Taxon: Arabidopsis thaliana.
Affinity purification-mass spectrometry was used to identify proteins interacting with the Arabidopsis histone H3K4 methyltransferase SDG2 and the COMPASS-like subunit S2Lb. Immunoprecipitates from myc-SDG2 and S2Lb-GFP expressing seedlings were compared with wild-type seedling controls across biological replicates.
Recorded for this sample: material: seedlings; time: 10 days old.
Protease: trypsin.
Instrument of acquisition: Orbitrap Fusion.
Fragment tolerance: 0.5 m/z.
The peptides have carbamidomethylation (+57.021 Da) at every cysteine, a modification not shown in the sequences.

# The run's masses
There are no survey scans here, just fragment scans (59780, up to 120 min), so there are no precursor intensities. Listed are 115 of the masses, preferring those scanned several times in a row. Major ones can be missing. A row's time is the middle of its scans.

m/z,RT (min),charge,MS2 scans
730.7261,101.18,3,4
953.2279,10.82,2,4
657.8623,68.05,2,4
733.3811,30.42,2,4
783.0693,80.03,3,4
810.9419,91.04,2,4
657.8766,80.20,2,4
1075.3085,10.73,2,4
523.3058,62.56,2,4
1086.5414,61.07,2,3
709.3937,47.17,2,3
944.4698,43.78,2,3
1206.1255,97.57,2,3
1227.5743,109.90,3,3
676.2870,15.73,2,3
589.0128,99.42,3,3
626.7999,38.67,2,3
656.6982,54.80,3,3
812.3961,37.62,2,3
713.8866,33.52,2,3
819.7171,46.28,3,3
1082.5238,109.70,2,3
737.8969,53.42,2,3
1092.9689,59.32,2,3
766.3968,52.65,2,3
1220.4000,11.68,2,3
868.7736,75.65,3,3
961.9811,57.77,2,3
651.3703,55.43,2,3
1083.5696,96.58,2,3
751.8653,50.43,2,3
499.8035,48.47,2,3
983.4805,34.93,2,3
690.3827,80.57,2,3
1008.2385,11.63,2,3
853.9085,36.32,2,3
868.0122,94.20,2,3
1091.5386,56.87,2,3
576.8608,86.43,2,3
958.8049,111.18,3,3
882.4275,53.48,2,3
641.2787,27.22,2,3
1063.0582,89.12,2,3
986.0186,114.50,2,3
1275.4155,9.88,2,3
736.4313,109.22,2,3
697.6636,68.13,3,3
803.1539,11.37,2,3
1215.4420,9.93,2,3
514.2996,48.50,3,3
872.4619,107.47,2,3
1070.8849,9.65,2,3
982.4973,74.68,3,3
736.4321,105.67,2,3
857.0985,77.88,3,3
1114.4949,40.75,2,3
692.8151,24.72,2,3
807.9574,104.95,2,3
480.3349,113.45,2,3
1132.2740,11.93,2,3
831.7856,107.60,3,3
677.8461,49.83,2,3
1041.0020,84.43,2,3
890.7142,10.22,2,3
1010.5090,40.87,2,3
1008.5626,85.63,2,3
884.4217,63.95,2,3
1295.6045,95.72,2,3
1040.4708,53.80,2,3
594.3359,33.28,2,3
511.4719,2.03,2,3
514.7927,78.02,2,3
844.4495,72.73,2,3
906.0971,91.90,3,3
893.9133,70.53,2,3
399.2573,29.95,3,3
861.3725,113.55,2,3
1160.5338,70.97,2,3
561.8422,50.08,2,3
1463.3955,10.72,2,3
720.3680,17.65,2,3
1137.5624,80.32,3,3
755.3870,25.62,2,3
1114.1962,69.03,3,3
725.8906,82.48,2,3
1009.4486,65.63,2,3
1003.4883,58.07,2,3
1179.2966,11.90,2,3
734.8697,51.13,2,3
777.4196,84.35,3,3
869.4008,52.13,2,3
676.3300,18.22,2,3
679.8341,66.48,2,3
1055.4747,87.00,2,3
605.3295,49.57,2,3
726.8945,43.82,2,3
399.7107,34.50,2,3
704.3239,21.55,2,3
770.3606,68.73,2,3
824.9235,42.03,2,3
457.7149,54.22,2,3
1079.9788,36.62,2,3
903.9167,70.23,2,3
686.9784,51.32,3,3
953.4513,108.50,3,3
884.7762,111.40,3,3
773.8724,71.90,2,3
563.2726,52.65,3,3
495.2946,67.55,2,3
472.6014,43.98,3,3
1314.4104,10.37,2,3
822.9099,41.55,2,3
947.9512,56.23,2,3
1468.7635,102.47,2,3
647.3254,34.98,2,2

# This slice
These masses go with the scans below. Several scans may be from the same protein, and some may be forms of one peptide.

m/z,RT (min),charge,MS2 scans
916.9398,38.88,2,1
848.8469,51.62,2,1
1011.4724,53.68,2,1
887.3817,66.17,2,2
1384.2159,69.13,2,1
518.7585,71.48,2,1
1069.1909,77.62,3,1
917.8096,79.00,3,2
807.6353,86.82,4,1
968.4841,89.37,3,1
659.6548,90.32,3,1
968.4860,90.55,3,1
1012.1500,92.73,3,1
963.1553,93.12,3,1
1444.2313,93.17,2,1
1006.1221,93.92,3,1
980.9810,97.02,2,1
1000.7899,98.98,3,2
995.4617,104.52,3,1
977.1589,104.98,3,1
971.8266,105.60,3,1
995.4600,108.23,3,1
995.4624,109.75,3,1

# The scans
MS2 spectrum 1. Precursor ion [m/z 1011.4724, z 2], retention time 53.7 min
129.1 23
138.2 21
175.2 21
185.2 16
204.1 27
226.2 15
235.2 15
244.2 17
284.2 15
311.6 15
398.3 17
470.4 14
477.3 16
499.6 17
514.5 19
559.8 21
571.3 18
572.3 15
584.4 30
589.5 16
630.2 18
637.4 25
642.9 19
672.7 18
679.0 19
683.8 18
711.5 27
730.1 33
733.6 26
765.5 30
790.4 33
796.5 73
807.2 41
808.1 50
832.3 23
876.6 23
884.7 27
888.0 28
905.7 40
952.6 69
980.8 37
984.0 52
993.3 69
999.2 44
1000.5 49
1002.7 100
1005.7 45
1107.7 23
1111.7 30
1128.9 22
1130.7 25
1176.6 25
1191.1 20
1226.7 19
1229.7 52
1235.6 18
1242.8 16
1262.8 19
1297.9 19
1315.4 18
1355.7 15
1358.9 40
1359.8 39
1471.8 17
Peptide: YGGLCLETQGFPDSVNHK
Probability correct: 0.99
Source protein: Aldose 1-epimerase (T23J7.130, Q9STT3)
Peak labels: 284.2: y2, 398.3: y3, 584.4: y5, 796.5: y7, 1000.5: y9, 1229.7: y11, 1358.9: y12, 1471.8: y13, 1226.7: b11, 129.1: y1-H2O, 765.5: a7, 1002.7: precursor-H2O^2+, 1359.8: y12 isotope

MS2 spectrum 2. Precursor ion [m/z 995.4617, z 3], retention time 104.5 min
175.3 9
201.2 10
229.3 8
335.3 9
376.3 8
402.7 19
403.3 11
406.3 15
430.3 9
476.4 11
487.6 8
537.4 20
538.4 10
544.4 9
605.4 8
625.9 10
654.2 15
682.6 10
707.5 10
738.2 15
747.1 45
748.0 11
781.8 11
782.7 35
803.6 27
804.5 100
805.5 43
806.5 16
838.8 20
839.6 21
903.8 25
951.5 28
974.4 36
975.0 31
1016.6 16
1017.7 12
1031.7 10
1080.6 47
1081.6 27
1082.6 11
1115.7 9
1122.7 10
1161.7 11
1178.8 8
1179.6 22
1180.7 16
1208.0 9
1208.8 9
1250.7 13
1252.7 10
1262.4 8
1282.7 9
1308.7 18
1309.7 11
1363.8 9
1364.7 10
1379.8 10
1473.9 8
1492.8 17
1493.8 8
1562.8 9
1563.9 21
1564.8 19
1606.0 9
Peptide: DMSQADFGRLELELAEVEM[+15.9949]PGLMACR
Probability correct: 0.99
Source protein: Adenosylhomocysteinase 1 (SAHH1, O23255)
Peak labels: 175.3: y1, 335.3: y2, 406.3: y3, 537.4: y4, 707.5: y6, 804.5: y7, 951.5: y8, 476.4: y8^2+, 1080.6: y9, 1179.6: y10, 1308.7: y11, 1379.8: y12, 1262.4: y22^2+, 1250.7: b11, 625.9: b11^2+, 1363.8: b12, 682.6: b12^2+, 1606.0: b14, 803.6: b14^2+, 903.8: b16^2+, 1161.7: y10-H2O, 229.3: b2-H2O, 738.2: b13-H2O^2+ or y13-H2O^2+, 747.1: y13^2+ or b13^2+, 1492.8: y13 or b13, 805.5: y7 isotope, 1081.6: y9 isotope, 1180.7: y10 isotope, 1309.7: y11 isotope

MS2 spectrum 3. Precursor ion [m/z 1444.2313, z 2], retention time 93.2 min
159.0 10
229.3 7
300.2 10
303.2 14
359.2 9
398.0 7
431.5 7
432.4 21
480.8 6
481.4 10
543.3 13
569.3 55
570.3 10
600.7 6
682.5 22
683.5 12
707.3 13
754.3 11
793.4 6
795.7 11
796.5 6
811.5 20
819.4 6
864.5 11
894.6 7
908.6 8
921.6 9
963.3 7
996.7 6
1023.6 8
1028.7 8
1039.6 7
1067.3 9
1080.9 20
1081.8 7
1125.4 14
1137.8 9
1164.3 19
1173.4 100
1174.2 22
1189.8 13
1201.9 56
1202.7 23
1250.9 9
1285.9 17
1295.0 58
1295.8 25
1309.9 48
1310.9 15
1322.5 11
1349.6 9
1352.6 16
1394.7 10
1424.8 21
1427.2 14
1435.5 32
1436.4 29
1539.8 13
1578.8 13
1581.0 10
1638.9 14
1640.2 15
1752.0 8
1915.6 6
Peptide: ALDWGPGGGPDLIVDDGGDATLLIHEGVK
Probability correct: 0.99
Source protein: Adenosylhomocysteinase 1 (SAHH1, O23255) (or a close relative)
Peak labels: 303.2: y3, 432.4: y4, 569.3: y5, 682.5: y6, 795.7: y7, 908.6: y8, 1080.9: y10, 1309.9: y13, 1424.8: y14, 1539.8: y15, 1638.9: y16, 1752.0: y17, 1173.4: y24^2+, 1201.9: y25^2+, 1295.0: y26^2+, 1352.6: y27^2+, 300.2: b3, 543.3: b5, 754.3: b8, 811.5: b9, 1023.6: b11, 1578.8: b16, 229.3: y2-NH3, 1164.3: y24-H2O^2+, 1285.9: y26-H2O^2+, 793.4: b9-H2O, 1435.5: precursor-H2O^2+, 570.3: y5 isotope, 683.5: y6 isotope, 796.5: y7 isotope, 1081.8: y10 isotope, 1310.9: y13 isotope

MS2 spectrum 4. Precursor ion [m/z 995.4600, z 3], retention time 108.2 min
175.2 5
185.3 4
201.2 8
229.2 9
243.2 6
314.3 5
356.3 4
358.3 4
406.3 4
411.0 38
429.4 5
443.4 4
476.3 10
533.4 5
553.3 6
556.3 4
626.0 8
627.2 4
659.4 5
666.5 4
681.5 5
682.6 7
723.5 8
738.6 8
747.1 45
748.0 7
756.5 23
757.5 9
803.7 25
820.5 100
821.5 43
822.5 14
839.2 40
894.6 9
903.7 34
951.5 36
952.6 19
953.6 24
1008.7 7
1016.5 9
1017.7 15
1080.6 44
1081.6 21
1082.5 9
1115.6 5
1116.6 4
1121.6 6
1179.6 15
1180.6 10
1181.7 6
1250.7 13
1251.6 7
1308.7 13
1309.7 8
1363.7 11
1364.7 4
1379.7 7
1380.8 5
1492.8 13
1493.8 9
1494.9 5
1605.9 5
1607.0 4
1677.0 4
Same precursor as scan 2, but 4 min later. A modification may sit on another residue here, which would move the fragments between the two sites. Recurring here: that scan's y1, y3, y8, y8^2+, y9, y10, y11 and y12.
Peptide: DMSQADFGRLELELAEVEMPGLM[+15.9949]ACR
Probability correct: 0.99
Source protein: Adenosylhomocysteinase 1 (SAHH1, O23255)
Peak labels: 175.2: y1, 406.3: y3, 553.3: y4, 666.5: y5, 723.5: y6, 820.5: y7, 411.0: y7^2+, 951.5: y8, 476.3: y8^2+, 1080.6: y9, 1179.6: y10, 1308.7: y11, 1379.7: y12, 533.4: b5, 1121.6: b10, 1250.7: b11, 626.0: b11^2+, 1363.7: b12, 682.6: b12^2+, 1605.9: b14, 803.7: b14^2+, 1677.0: b15, 839.2: b15^2+, 903.7: b16^2+, 1017.7: b18^2+, 229.2: b2-H2O, 894.6: b16-H2O^2+, 747.1: y13^2+ or b13^2+, 1492.8: y13 or b13, 821.5: y7 isotope, 952.6: y8 isotope, 1081.6: y9 isotope, 1180.6: y10 isotope, 1251.6: b11 isotope, 1309.7: y11 isotope, 1364.7: b12 isotope, 1380.8: y12 isotope, 1607.0: b14 isotope

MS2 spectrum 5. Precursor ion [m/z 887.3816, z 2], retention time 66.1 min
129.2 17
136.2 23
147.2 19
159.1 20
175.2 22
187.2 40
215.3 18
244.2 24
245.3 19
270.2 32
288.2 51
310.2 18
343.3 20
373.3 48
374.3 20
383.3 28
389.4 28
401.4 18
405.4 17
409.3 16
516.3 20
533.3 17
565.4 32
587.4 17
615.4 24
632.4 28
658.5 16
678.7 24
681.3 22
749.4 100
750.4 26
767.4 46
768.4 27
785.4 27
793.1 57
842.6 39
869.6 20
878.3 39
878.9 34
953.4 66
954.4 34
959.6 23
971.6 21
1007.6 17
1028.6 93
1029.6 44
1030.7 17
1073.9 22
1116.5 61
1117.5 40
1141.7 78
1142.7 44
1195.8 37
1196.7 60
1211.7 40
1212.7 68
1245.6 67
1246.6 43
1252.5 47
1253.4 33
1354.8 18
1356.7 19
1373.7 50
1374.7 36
Peptide: GETLQEYWW[+15.9949]CTER
Probability correct: 0.90
Source protein: Adenosylhomocysteinase 1 (SAHH1, O23255) (or a close relative)
Peak labels: 175.2: y1, 405.4: y3, 565.4: y4, 767.4: y5, 953.4: y6, 1116.5: y7, 1245.6: y8, 1373.7: y9, 187.2: b2, 288.2: b3, 401.4: b4, 658.5: b6, 1007.6: b8, 1356.7: y9-NH3, 785.4: y11-H2O^2+, 270.2: b3-H2O, 383.3: b4-H2O, 373.3: a4, 878.3: precursor-H2O^2+, 136.2: Y immonium, 768.4: y5 isotope, 954.4: y6 isotope, 1117.5: y7 isotope, 1246.6: y8 isotope, 1374.7: y9 isotope

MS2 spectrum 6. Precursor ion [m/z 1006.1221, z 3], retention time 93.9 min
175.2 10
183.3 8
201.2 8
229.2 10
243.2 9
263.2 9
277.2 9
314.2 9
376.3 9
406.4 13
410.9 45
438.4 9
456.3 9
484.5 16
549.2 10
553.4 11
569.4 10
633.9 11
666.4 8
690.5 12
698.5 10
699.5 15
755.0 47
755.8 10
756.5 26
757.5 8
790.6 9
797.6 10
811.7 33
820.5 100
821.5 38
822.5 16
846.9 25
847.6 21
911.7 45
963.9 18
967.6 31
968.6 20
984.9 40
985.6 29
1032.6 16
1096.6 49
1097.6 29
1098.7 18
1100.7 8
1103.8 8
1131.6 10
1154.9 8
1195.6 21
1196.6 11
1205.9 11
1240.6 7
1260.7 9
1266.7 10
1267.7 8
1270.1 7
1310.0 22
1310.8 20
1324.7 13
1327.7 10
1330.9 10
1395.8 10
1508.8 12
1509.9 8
Peptide: DM[+15.9949]SQADFGRLELELAEVEMPGLM[+31.9898]ACR
Probability correct: 0.65
Competing matches: DM[+15.9949]SQADFGRLELELAEVEM[+31.9898]PGLMACR (0.20)
Localization is not certain.
Source protein: Adenosylhomocysteinase 1 (SAHH1, O23255)
Peak labels (best match): 175.2: y1, 406.4: y3, 967.6: y8, 484.5: y8^2+, 1096.6: y9, 1195.6: y10, 1324.7: y11, 1395.8: y12, 698.5: y12^2+, 1103.8: y19^2+, 1270.1: y22^2+, 263.2: b2, 1266.7: b11, 633.9: b11^2+, 690.5: b12^2+, 811.7: b14^2+, 911.7: b16^2+, 549.2: b5 or y9^2+, 569.4: y4 or b10^2+, 755.0: y13^2+ or b13^2+, 1508.8: y13 or b13, 968.6: y8 isotope, 1097.6: y9 isotope, 1196.6: y10 isotope, 1267.7: b11 isotope

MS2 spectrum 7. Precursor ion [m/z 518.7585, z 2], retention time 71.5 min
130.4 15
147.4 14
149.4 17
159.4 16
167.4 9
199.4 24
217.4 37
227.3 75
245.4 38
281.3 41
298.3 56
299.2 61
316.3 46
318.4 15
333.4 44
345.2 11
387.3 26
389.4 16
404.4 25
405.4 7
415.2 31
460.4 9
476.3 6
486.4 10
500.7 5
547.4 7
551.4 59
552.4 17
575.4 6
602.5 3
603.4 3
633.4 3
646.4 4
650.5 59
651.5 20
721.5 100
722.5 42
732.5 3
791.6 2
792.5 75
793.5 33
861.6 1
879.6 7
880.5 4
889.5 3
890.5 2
Peptide: [+42.0106]-DSAAVFAWK
Probability correct: 0.85
Source protein: Adenosylhomocysteinase 1 (SAHH1, O23255) (or a close relative)
Peak labels: 333.4: y2, 404.4: y3, 551.4: y4, 650.5: y5, 721.5: y6, 792.5: y7, 879.6: y8, 245.4: b2, 316.3: b3, 387.3: b4, 486.4: b5, 890.5: b8, 861.6: y8-H2O, 405.4: y3 isotope, 552.4: y4 isotope, 651.5: y5 isotope, 722.5: y6 isotope, 793.5: y7 isotope, 880.5: y8 isotope

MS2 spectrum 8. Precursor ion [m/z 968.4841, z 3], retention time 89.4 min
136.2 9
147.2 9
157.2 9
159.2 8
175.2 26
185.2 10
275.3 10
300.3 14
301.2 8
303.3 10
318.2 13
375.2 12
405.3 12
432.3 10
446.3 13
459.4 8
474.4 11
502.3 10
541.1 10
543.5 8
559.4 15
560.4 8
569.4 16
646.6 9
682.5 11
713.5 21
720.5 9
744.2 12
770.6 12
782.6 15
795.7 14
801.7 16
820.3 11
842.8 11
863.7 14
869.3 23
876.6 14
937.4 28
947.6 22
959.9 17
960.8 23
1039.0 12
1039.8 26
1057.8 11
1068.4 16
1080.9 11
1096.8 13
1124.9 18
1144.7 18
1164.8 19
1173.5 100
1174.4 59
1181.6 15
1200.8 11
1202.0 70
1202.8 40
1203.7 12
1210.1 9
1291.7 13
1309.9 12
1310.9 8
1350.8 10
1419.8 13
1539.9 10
Compared with scan 3, the neutral mass is about 15.98 Da heavier. Shared peaks include that scan's y4, y5, y6, y7, y13, y15, y24^2+ and y25^2+. Shifted by that mass: scan 3's b5 to 559.4.
Peptide: ALDW[+15.9949]GPGGGPDLIVDDGGDATLLIHEGVK
Probability correct: 0.90
Source protein: Adenosylhomocysteinase 1 (SAHH1, O23255) (or a close relative)
Peak labels: 147.2: y1, 303.3: y3, 432.3: y4, 569.4: y5, 682.5: y6, 795.7: y7, 1309.9: y13, 1539.9: y15, 770.6: y15^2+, 820.3: y16^2+, 876.6: y17^2+, 1124.9: y23^2+, 1173.5: y24^2+, 782.6: y24^3+, 1202.0: y25^2+, 801.7: y25^3+, 185.2: b2, 300.3: b3, 502.3: b4, 559.4: b5, 713.5: b7, 157.2: a2, 474.4: a4, 541.1: y10^2+ or y16-H2O^3+, 1310.9: y13 isotope

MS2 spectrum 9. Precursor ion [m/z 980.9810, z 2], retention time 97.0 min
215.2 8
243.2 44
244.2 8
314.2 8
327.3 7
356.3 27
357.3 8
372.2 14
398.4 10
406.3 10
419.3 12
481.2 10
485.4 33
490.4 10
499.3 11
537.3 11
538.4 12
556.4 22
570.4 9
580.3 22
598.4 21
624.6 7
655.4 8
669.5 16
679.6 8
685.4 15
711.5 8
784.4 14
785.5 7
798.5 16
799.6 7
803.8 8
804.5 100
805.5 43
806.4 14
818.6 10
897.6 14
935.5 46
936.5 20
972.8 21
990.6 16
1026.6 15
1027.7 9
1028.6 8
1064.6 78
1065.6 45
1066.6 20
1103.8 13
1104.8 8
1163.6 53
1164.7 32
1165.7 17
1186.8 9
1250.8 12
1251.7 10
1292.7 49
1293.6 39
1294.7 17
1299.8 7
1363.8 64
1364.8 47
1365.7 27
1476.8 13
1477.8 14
Compared with scan 2, this peptide measures about 1023.42 Da lighter. The peaks in common include scan 2's y3, y4 and y7.
Peptide: LELELAEVEMPGLMACR
Probability correct: 0.99
Source protein: Adenosylhomocysteinase 1 (SAHH1, O23255)
Peak labels: 406.3: y3, 537.3: y4, 804.5: y7, 935.5: y8, 1064.6: y9, 1163.6: y10, 1292.7: y11, 1363.8: y12, 1476.8: y13, 803.8: y14^2+, 243.2: b2, 356.3: b3, 485.4: b4, 598.4: b5, 669.5: b6, 798.5: b7, 897.6: b8, 1026.6: b9, 580.3: b5-H2O, 215.2: a2, 570.4: a5, 357.3: b3 isotope, 799.6: b7 isotope, 805.5: y7 isotope, 936.5: y8 isotope, 1027.7: b9 isotope, 1065.6: y9 isotope, 1164.7: y10 isotope, 1293.6: y11 isotope, 1364.8: y12 isotope, 1477.8: y13 isotope

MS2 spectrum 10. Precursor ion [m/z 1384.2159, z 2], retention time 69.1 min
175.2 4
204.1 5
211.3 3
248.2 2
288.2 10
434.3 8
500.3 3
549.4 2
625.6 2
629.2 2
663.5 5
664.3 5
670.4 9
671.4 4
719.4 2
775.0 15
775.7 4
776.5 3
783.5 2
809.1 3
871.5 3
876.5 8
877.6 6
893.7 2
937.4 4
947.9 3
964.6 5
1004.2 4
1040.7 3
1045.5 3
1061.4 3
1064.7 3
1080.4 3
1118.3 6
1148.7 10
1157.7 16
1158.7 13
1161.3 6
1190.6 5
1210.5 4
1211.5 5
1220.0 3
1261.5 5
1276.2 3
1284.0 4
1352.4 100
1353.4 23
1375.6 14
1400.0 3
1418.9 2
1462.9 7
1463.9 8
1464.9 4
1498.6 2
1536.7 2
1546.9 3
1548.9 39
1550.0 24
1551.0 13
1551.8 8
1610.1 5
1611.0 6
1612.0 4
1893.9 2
Peptide: RLYQM[+15.9949]QQNGTLLFPAINVNDSVTK via the M+1 peak
Probability correct: 0.50
Source protein: Adenosylhomocysteinase 1 (SAHH1, O23255), if the peptide is right
Peak labels: 248.2: y2, 434.3: y4, 549.4: y5, 663.5: y6, 876.5: y8, 1157.7: y11, 964.6: b7, 1462.9: b12, 1158.7: y11 isotope, 1463.9: b12 isotope

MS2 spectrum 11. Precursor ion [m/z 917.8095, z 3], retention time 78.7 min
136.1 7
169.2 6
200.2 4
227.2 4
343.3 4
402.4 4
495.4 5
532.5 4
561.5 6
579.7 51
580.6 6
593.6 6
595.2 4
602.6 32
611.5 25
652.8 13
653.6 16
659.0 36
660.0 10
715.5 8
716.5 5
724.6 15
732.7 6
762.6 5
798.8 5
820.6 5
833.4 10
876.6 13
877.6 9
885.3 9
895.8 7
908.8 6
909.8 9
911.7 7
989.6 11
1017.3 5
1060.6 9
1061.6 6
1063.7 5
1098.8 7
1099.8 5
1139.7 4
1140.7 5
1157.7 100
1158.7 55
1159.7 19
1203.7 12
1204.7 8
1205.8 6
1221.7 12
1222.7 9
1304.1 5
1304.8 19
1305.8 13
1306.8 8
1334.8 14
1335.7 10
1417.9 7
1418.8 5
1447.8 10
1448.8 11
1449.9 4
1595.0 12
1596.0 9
Peptide: RLYQMQQN[+0.9840]GTLLFPAINVNDSVTK
Probability correct: 0.95
Source protein: Adenosylhomocysteinase 1 (SAHH1, O23255)
Peak labels: 762.6: y7, 876.6: y8, 989.6: y9, 495.4: y9^2+, 1060.6: y10, 1157.7: y11, 579.7: y11^2+, 1304.8: y12, 652.8: y12^2+, 1417.9: y13, 561.5: b4, 820.6: b6, 1063.7: b8, 1221.7: b10, 611.5: b10^2+, 1334.8: b11, 1447.8: b12, 724.6: b12^2+, 1595.0: b13, 1139.7: y11-H2O, 1140.7: y11-NH3, 602.6: b10-H2O^2+, 659.0: b11-H2O^2+, 715.5: b12-H2O^2+, 136.1: Y immonium, 877.6: y8 isotope, 1061.6: y10 isotope, 1158.7: y11 isotope, 1222.7: b10 isotope, 1305.8: y12 isotope, 1335.7: b11 isotope, 1418.8: y13 isotope, 1448.8: b12 isotope, 1596.0: b13 isotope

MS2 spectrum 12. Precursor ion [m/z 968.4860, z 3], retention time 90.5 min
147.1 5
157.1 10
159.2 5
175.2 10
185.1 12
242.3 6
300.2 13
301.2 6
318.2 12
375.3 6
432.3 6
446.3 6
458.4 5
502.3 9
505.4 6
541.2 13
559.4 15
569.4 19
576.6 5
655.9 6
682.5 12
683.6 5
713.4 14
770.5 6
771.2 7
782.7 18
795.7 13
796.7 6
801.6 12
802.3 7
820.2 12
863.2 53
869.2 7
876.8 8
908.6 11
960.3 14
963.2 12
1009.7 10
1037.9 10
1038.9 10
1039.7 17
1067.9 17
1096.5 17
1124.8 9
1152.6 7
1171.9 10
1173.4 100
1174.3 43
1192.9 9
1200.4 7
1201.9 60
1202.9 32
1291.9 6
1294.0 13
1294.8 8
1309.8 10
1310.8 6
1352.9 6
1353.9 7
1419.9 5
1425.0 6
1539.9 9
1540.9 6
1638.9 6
Same precursor as scan 8. Recurring here: that scan's y15, y16^2+, y17^2+, y23^2+, y24^2+, y24^3+, y25^2+ and y25^3+.
Peptide: ALDW[+15.9949]GPGGGPDLIVDDGGDATLLIHEGVK
Probability correct: 0.75
Source protein: Adenosylhomocysteinase 1 (SAHH1, O23255) (or a close relative), if the peptide is right
Peak labels: 147.1: y1, 432.3: y4, 569.4: y5, 682.5: y6, 908.6: y8, 1009.7: y9, 505.4: y9^2+, 1309.8: y13, 1425.0: y14, 1539.9: y15, 1638.9: y16, 820.2: y16^2+, 876.8: y17^2+, 1038.9: y20^2+, 1067.9: y21^2+, 1096.5: y22^2+, 1124.8: y23^2+, 1173.4: y24^2+, 782.7: y24^3+, 1201.9: y25^2+, 801.6: y25^3+, 869.2: y26^3+, 185.1: b2, 300.2: b3, 502.3: b4, 559.4: b5, 713.4: b7, 1152.6: b12, 1291.9: y13-H2O, 1192.9: y25-H2O^2+, 1294.0: y26-H2O^2+, 157.1: a2, 795.7: y7 or y25-H2O^3+, 863.2: y26-H2O^3+ or y26-NH3^3+, 683.6: y6 isotope, 1310.8: y13 isotope, 1540.9: y15 isotope

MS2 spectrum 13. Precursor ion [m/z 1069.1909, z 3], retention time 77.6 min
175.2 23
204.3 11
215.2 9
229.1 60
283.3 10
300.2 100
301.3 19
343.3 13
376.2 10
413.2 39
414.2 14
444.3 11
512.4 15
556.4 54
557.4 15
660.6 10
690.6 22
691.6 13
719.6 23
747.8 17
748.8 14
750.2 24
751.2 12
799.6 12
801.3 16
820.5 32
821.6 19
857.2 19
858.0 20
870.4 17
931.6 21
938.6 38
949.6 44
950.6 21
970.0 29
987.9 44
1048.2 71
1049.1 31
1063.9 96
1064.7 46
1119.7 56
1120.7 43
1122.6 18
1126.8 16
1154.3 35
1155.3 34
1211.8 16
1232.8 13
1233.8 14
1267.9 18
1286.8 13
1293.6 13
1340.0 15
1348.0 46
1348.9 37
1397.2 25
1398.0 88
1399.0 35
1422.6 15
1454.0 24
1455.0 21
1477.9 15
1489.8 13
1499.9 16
Peptide: NNAIVCNIGHFDNEIDM[+15.9949]LGLETYPGVKR
Probability correct: 0.99
Source protein: Adenosylhomocysteinase 1 (SAHH1, O23255) (or a close relative)
Peak labels: 175.2: y1, 556.4: y5, 719.6: y6, 820.5: y7, 949.6: y8, 1119.7: y10, 1232.8: y11, 690.6: y12^2+, 1154.3: y20^2+, 1267.9: y22^2+, 1348.0: y23^2+, 1397.2: y24^2+, 1454.0: y25^2+, 229.1: b2, 300.2: b3, 413.2: b4, 512.4: b5, 931.6: y8-H2O, 1048.2: y18-H2O^2+, 283.3: b3-NH3, 938.6: b9-H2O, 414.2: b4 isotope, 557.4: y5 isotope, 821.6: y7 isotope, 950.6: y8 isotope, 1120.7: y10 isotope

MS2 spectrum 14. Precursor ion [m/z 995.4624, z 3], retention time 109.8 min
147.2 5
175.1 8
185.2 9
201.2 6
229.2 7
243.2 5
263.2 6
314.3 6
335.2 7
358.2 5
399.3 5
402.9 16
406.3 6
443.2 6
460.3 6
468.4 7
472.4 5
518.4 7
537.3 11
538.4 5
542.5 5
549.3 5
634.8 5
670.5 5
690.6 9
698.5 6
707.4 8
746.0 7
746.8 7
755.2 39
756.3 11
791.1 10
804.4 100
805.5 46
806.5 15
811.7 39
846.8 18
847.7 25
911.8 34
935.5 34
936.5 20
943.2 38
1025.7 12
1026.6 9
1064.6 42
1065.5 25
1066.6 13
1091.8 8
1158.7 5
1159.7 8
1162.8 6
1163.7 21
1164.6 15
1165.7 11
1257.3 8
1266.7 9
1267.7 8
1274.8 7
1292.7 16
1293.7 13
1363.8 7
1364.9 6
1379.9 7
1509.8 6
Same precursor as scan 2, but 5 min later. A modification may sit on another residue here, which would move the fragments between the two sites. The peaks in common include that scan's y1, y2, y3, y4, y6 and y7.
Peptide: DM[+15.9949]SQADFGRLELELAEVEMPGLMACR
Probability correct: 0.99
Source protein: Adenosylhomocysteinase 1 (SAHH1, O23255)
Peak labels: 175.1: y1, 335.2: y2, 406.3: y3, 537.3: y4, 707.4: y6, 804.4: y7, 402.9: y7^2+, 935.5: y8, 468.4: y8^2+, 1064.6: y9, 1163.7: y10, 1292.7: y11, 1363.8: y12, 263.2: b2, 549.3: b5, 1266.7: b11, 1379.9: b12, 690.6: b12^2+, 755.2: b13^2+, 811.7: b14^2+, 846.8: b15^2+, 911.8: b16^2+, 1025.7: b18^2+, 1274.8: y11-H2O, 460.3: b4-H2O, 746.0: b13-H2O^2+, 538.4: y4 isotope, 805.5: y7 isotope, 936.5: y8 isotope, 1065.5: y9 isotope, 1164.6: y10 isotope, 1267.7: b11 isotope, 1293.7: y11 isotope, 1364.9: y12 isotope

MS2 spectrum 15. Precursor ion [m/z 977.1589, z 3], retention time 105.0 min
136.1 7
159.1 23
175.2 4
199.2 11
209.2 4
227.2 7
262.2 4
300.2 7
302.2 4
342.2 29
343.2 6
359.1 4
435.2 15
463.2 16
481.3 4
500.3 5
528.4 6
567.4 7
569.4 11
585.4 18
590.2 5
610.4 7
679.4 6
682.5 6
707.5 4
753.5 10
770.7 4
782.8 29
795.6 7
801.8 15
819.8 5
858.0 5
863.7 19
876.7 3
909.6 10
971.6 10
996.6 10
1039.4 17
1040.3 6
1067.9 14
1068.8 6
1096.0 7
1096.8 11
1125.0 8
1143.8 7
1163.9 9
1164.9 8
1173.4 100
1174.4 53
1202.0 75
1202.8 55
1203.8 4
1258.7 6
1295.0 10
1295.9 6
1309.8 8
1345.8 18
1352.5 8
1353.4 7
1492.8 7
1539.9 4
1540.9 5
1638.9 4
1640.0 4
Relative to scan 3, this peptide measures about 42.01 Da heavier. Recurring here: that scan's y7, y13, y15, y16, y24^2+, y25^2+, y26^2+ and y27^2+. Moved by the same mass: scan 3's b3 to 342.2, b5 to 585.4.
Peptide: [+42.0106]-ALDWGPGGGPDLIVDDGGDATLLIHEGVK
Probability correct: 0.75
Source protein: Adenosylhomocysteinase 1 (SAHH1, O23255) (or a close relative), if the peptide is right
Peak labels: 569.4: y5, 795.6: y7, 1309.8: y13, 1539.9: y15, 770.7: y15^2+, 1638.9: y16, 876.7: y17^2+, 1039.4: y20^2+, 1096.0: y22^2+, 1173.4: y24^2+, 782.8: y24^3+, 1202.0: y25^2+, 1295.0: y26^2+, 863.7: y26^3+, 1352.5: y27^2+, 227.2: b2, 342.2: b3, 528.4: b4, 585.4: b5, 753.5: b15^2+, 209.2: b2-H2O, 567.4: b5-H2O, 199.2: a2, 500.3: a4, 801.8: y25^3+ or b16-H2O^2+, 1067.9: y21^2+ or b22^2+, 1125.0: y23^2+ or b23^2+, 971.6: precursor-H2O^3+, 159.1: W immonium, 1540.9: y15 isotope, 1640.0: y16 isotope

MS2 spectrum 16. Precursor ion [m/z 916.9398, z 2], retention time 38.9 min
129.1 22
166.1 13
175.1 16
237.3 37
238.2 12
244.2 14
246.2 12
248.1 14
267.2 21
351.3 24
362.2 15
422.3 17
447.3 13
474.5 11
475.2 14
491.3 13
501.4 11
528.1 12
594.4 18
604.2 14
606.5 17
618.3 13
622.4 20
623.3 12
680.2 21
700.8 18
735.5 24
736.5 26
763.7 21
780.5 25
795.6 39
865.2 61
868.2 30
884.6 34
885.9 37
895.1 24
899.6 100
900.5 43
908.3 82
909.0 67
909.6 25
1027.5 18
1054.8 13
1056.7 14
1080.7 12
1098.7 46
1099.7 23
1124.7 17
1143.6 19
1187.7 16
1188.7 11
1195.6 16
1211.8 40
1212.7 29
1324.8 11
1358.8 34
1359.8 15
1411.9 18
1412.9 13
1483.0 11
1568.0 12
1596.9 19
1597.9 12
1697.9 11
Peptide: SCNIFSTQDHAAAAIAR
Probability correct: 0.99
Source protein: Adenosylhomocysteinase 1 (SAHH1, O23255) (or a close relative)
Peak labels: 175.1: y1, 246.2: y2, 501.4: y5, 780.5: y8, 1124.7: y11, 1211.8: y12, 606.5: y12^2+, 1358.8: y13, 680.2: y13^2+, 736.5: y14^2+, 248.1: b2, 362.2: b3, 475.2: b4, 622.4: b5, 604.2: b5-H2O, 447.3: a4, 594.4: a5, 908.3: precursor-H2O^2+, 1212.7: y12 isotope, 1359.8: y13 isotope

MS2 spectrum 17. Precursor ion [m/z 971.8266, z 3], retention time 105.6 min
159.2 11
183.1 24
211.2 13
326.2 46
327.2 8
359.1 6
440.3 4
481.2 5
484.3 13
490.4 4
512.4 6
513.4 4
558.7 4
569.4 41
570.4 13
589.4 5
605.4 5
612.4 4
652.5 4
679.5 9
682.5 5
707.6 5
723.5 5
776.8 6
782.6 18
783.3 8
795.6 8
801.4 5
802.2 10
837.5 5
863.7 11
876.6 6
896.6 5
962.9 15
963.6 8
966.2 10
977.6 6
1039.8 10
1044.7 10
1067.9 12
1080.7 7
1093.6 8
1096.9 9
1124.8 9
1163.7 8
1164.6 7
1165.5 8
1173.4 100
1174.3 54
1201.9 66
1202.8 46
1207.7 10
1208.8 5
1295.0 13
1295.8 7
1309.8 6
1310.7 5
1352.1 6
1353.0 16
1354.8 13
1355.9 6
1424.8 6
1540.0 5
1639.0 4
Against scan 3, the neutral mass is about 26.01 Da heavier. Shared peaks include that scan's y10, y13, y14, y15, y16, y25^2+, y26^2+ and y27^2+. Moved by the same mass: scan 3's b3 to 326.2, b9 to 837.5.
Peptide: [+26.0157]-ALDWGPGGGPDLIVDDGGDATLLIHEGVK
Probability correct: 0.85
Source protein: Adenosylhomocysteinase 1 (SAHH1, O23255) (or a close relative)
Peak labels: 569.4: y5, 682.5: y6, 795.6: y7, 1080.7: y10, 1309.8: y13, 1424.8: y14, 1540.0: y15, 1639.0: y16, 876.6: y17^2+, 1067.9: y21^2+, 1124.8: y23^2+, 782.6: y24^3+, 1201.9: y25^2+, 1295.0: y26^2+, 863.7: y26^3+, 1352.1: y27^2+, 211.2: b2, 326.2: b3, 512.4: b4, 723.5: b7, 837.5: b9, 183.1: a2, 484.3: a4, 1173.4: y24^2+ or b24^2+, 966.2: precursor-H2O^3+, 159.2: W immonium, 570.4: y5 isotope, 1310.7: y13 isotope

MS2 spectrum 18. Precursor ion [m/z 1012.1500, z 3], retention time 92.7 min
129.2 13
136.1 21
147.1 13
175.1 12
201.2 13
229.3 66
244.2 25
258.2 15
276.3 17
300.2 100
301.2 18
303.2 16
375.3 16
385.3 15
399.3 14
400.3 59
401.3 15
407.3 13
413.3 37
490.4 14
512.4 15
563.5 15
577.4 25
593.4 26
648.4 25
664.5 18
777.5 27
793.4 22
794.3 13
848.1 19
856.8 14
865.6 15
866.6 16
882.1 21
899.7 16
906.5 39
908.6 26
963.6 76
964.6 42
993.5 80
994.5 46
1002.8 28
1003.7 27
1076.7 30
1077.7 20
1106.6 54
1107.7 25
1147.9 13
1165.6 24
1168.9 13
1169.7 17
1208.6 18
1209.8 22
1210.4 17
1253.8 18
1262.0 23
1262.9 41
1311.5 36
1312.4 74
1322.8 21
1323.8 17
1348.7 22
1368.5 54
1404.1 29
Compared with scan 13, the neutral mass is about 171.12 Da lighter. Shared peaks include that scan's b2, b3, b4 and b5. Moved by the same mass, divided by the ion's charge: scan 13's y24^2+ to 1311.5 (y23^2+ here), y25^2+ to 1368.5 (y24^2+ here).
Peptide: NNAIVCNIGHFDN[+0.9840]EIDMLGLETYPGVK
Probability correct: 0.50
Competing matches: NNAIVCN[+0.9840]IGHFDNEIDMLGLETYPGVK (0.25)
Localization is not certain.
Source protein: Adenosylhomocysteinase 1 (SAHH1, O23255) (or a close relative), if the peptide is right
Peak labels (best match): 147.1: y1, 303.2: y3, 400.3: y4, 563.5: y5, 664.5: y6, 793.4: y7, 906.5: y8, 963.6: y9, 1076.7: y10, 1322.8: y12, 1311.5: y23^2+, 1368.5: y24^2+, 1404.1: y25^2+, 229.3: b2, 300.2: b3, 413.3: b4, 512.4: b5, 129.2: y1-H2O, 848.1: b15-H2O^2+, 201.2: a2, 385.3: a4, 136.1: Y immonium, 401.3: y4 isotope, 794.3: y7 isotope, 964.6: y9 isotope, 1077.7: y10 isotope, 1323.8: y12 isotope

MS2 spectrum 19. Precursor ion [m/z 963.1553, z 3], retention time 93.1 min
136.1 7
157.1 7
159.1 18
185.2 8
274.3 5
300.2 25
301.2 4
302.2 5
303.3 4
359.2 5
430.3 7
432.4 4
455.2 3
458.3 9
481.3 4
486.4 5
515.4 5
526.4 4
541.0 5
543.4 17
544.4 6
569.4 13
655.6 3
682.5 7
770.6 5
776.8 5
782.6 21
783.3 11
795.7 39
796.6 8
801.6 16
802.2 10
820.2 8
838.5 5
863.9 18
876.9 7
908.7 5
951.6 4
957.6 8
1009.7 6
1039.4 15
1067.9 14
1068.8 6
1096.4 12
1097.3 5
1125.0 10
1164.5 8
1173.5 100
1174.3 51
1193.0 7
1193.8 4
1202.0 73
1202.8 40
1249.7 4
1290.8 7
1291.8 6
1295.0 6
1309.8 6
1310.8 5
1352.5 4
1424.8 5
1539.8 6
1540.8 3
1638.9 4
The same neutral mass as scan 3, in a different charge state and at about the same time. The peaks in common include that scan's y13, y14, y15, y16, y24^2+, y25^2+, y26^2+ and y27^2+.
Peptide: ALDWGPGGGPDLIVDDGGDATLLIHEGVK
Probability correct: 0.99
Source protein: Adenosylhomocysteinase 1 (SAHH1, O23255) (or a close relative)
Peak labels: 432.4: y4, 569.4: y5, 682.5: y6, 795.7: y7, 908.7: y8, 1009.7: y9, 1309.8: y13, 655.6: y13^2+, 1424.8: y14, 1539.8: y15, 770.6: y15^2+, 1638.9: y16, 820.2: y16^2+, 1039.4: y20^2+, 1067.9: y21^2+, 1096.4: y22^2+, 1125.0: y23^2+, 1173.5: y24^2+, 782.6: y24^3+, 1202.0: y25^2+, 801.6: y25^3+, 1295.0: y26^2+, 1352.5: y27^2+, 185.2: b2, 300.2: b3, 486.4: b4, 543.4: b5, 1249.7: b13, 157.1: a2, 458.3: a4, 515.4: a5, 957.6: precursor-H2O^3+, 159.1: W immonium, 544.4: b5 isotope, 796.6: y7 isotope, 1310.8: y13 isotope, 1540.8: y15 isotope

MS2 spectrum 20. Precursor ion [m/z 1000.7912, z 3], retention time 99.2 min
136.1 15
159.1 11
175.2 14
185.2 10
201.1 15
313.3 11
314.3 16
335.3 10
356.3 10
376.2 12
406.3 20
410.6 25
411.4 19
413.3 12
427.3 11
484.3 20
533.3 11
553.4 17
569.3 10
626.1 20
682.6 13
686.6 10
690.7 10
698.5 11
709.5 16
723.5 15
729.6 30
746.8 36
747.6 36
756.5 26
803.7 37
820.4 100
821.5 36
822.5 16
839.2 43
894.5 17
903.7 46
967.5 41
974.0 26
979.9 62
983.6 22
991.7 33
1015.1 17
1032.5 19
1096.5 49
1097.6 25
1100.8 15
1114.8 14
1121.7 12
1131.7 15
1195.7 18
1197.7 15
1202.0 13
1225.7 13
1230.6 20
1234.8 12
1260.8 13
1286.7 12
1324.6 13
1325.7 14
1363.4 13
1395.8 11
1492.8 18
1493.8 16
Relative to scan 14, the neutral mass is about 15.99 Da heavier. The peaks in common include that scan's y1, y2 and y3. Moved by the same mass: scan 14's y4 to 553.4, y6 to 723.5, y7 to 820.4.
Peptide: DMSQADFGRLELELAEVEM[+15.9949]PGLM[+15.9949]ACR
Probability correct: 0.99
Source protein: Adenosylhomocysteinase 1 (SAHH1, O23255)
Peak labels: 175.2: y1, 335.3: y2, 406.3: y3, 553.4: y4, 723.5: y6, 820.4: y7, 967.5: y8, 484.3: y8^2+, 1096.5: y9, 1195.7: y10, 1324.6: y11, 1395.8: y12, 698.5: y12^2+, 1234.8: y21^2+, 533.3: b5, 1121.7: b10, 626.1: b11^2+, 682.6: b12^2+, 1492.8: b13, 746.8: b13^2+, 803.7: b14^2+, 839.2: b15^2+, 903.7: b16^2+, 1225.7: y21-H2O^2+, 894.5: b16-H2O^2+, 821.5: y7 isotope, 1097.6: y9 isotope, 1493.8: b13 isotope

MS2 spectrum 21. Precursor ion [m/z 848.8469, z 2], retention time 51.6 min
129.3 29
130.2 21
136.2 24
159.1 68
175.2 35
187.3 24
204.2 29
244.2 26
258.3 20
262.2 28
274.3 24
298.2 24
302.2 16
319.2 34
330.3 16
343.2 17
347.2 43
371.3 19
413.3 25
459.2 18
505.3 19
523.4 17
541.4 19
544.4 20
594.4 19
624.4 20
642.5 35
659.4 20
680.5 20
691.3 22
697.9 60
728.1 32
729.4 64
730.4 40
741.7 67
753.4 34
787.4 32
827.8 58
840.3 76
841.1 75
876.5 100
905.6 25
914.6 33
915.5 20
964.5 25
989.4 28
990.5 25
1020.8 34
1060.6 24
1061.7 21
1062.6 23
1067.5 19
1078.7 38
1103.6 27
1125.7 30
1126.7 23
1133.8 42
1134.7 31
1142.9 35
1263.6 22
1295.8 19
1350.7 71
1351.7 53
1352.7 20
Peptide: WCSCNIFSTQDHAA
Probability correct: 0.99
Source protein: Adenosylhomocysteinase 1 (SAHH1, O23255) (or a close relative)
Peak labels: 298.2: y3, 413.3: y4, 541.4: y5, 642.5: y6, 729.4: y7, 876.5: y8, 989.4: y9, 1103.6: y10, 1263.6: y11, 1350.7: y12, 347.2: b2, 523.4: y5-H2O, 624.4: y6-H2O, 691.3: b5-NH3, 319.2: a2, 840.3: precursor-H2O^2+, 1351.7: y12 isotope

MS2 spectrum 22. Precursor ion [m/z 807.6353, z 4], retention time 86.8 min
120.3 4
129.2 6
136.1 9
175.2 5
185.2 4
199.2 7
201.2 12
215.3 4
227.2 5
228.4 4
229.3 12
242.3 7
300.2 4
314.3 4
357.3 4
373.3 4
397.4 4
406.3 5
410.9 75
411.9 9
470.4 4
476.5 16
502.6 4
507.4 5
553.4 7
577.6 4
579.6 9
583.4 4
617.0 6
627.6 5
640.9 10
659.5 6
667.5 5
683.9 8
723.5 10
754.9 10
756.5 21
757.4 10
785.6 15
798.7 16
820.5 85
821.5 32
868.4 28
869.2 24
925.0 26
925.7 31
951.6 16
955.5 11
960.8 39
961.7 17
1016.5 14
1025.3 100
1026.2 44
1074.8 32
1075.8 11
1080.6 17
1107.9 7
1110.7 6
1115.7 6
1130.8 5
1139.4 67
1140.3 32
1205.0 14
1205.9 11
Against scan 20, the neutral mass is about 227.16 Da heavier. Recurring here: that scan's y1, y3, y4, y6 and y7.
Peptide: VKDM[+15.9949]SQADFGRLELELAEVEMPGLM[+15.9949]ACR
Probability correct: 0.90
Source protein: Adenosylhomocysteinase 1 (SAHH1, O23255)
Peak labels: 175.2: y1, 406.3: y3, 553.4: y4, 723.5: y6, 820.5: y7, 410.9: y7^2+, 476.5: y8^2+, 1080.6: y9, 577.6: b5, 579.6: b15^3+, 925.0: b16^2+, 960.8: b17^2+, 640.9: b17^3+, 1025.3: b18^2+, 683.9: b18^3+, 1074.8: b19^2+, 1139.4: b20^2+, 1205.0: b21^2+, 868.4: y15^2+ or b15^2+, 951.6: y8 or b17-H2O^2+, 120.3: F immonium, 821.5: y7 isotope

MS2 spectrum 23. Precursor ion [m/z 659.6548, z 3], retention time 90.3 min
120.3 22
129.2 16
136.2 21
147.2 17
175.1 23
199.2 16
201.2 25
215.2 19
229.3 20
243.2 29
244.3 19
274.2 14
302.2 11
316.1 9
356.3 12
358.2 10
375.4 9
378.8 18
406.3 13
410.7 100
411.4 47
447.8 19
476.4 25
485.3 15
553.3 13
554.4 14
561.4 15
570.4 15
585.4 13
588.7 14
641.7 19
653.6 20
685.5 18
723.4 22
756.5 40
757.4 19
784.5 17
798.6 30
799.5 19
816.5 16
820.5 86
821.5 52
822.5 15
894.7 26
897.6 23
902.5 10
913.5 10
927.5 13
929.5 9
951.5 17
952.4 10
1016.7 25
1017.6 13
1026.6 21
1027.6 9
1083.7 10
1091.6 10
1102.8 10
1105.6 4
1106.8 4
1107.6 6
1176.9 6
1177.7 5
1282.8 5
Against scan 9, the neutral mass is about 16.00 Da heavier. Recurring here: scan 9's b2, b3, b4, b7, b8, b9 and y3. Shifted by that mass: scan 9's y4 to 553.3, y7 to 820.5, y8 to 951.5.
Peptide: LELELAEVEMPGLM[+15.9949]ACR
Probability correct: 0.99
Source protein: Adenosylhomocysteinase 1 (SAHH1, O23255)
Peak labels: 175.1: y1, 406.3: y3, 553.3: y4, 723.4: y6, 820.5: y7, 410.7: y7^2+, 951.5: y8, 476.4: y8^2+, 243.2: b2, 356.3: b3, 485.3: b4, 798.6: b7, 897.6: b8, 1026.6: b9, 215.2: a2, 570.4: a5 or b10-H2O^2+, 799.5: b7 isotope, 821.5: y7 isotope, 952.4: y8 isotope, 1027.6: b9 isotope

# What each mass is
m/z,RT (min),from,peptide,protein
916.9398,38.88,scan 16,SCNIFSTQDHAAAAIAR,SAHH1 (or a close relative)
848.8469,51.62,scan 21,WCSCNIFSTQDHAA,SAHH1 (or a close relative)
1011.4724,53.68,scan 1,YGGLCLETQGFPDSVNHK,T23J7.130
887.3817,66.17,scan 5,GETLQEYWW[+15.9949]CTER,SAHH1 (or a close relative)
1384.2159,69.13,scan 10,RLYQM[+15.9949]QQNGTLLFPAINVNDSVTK via the M+1 peak (uncertain),"SAHH1, if the peptide is right"
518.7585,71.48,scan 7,[+42.0106]-DSAAVFAWK,SAHH1 (or a close relative)
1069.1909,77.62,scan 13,NNAIVCNIGHFDNEIDM[+15.9949]LGLETYPGVKR,SAHH1 (or a close relative)
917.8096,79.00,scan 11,RLYQMQQN[+0.9840]GTLLFPAINVNDSVTK,SAHH1
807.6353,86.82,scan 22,VKDM[+15.9949]SQADFGRLELELAEVEMPGLM[+15.9949]ACR,SAHH1
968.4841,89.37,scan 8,ALDW[+15.9949]GPGGGPDLIVDDGGDATLLIHEGVK,SAHH1 (or a close relative)
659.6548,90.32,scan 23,LELELAEVEMPGLM[+15.9949]ACR,SAHH1
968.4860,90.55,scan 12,ALDW[+15.9949]GPGGGPDLIVDDGGDATLLIHEGVK (uncertain),"SAHH1 (or a close relative), if the peptide is right"
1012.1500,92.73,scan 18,NNAIVCNIGHFDN[+0.9840]EIDMLGLETYPGVK (uncertain),"SAHH1 (or a close relative), if the peptide is right"
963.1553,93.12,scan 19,ALDWGPGGGPDLIVDDGGDATLLIHEGVK,SAHH1 (or a close relative)
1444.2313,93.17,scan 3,ALDWGPGGGPDLIVDDGGDATLLIHEGVK,SAHH1 (or a close relative)
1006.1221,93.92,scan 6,DM[+15.9949]SQADFGRLELELAEVEMPGLM[+31.9898]ACR (site uncertain),SAHH1
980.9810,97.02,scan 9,LELELAEVEMPGLMACR,SAHH1
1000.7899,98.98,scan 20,DMSQADFGRLELELAEVEM[+15.9949]PGLM[+15.9949]ACR,SAHH1
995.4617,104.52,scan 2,DMSQADFGRLELELAEVEM[+15.9949]PGLMACR,SAHH1
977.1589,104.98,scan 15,[+42.0106]-ALDWGPGGGPDLIVDDGGDATLLIHEGVK (uncertain),"SAHH1 (or a close relative), if the peptide is right"
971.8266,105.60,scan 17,[+26.0157]-ALDWGPGGGPDLIVDDGGDATLLIHEGVK,SAHH1 (or a close relative)
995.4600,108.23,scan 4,DMSQADFGRLELELAEVEMPGLM[+15.9949]ACR,SAHH1
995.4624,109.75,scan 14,DM[+15.9949]SQADFGRLELELAEVEMPGLMACR,SAHH1

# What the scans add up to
- Scans 2, 3, 4, 5, 6, 7, 8, 9, 11, 13, 14, 16, 17, 19, 20, 21, 22 and 23: 10 peptides of Adenosylhomocysteinase 1 (SAHH1, O23255). These scans cover residues 16-43, 83-152, 212-235 and 341-368 of its 485 residues. 6 of the peptides could also come from a close relative. Scans 10, 12, 15 and 18 may belong here too.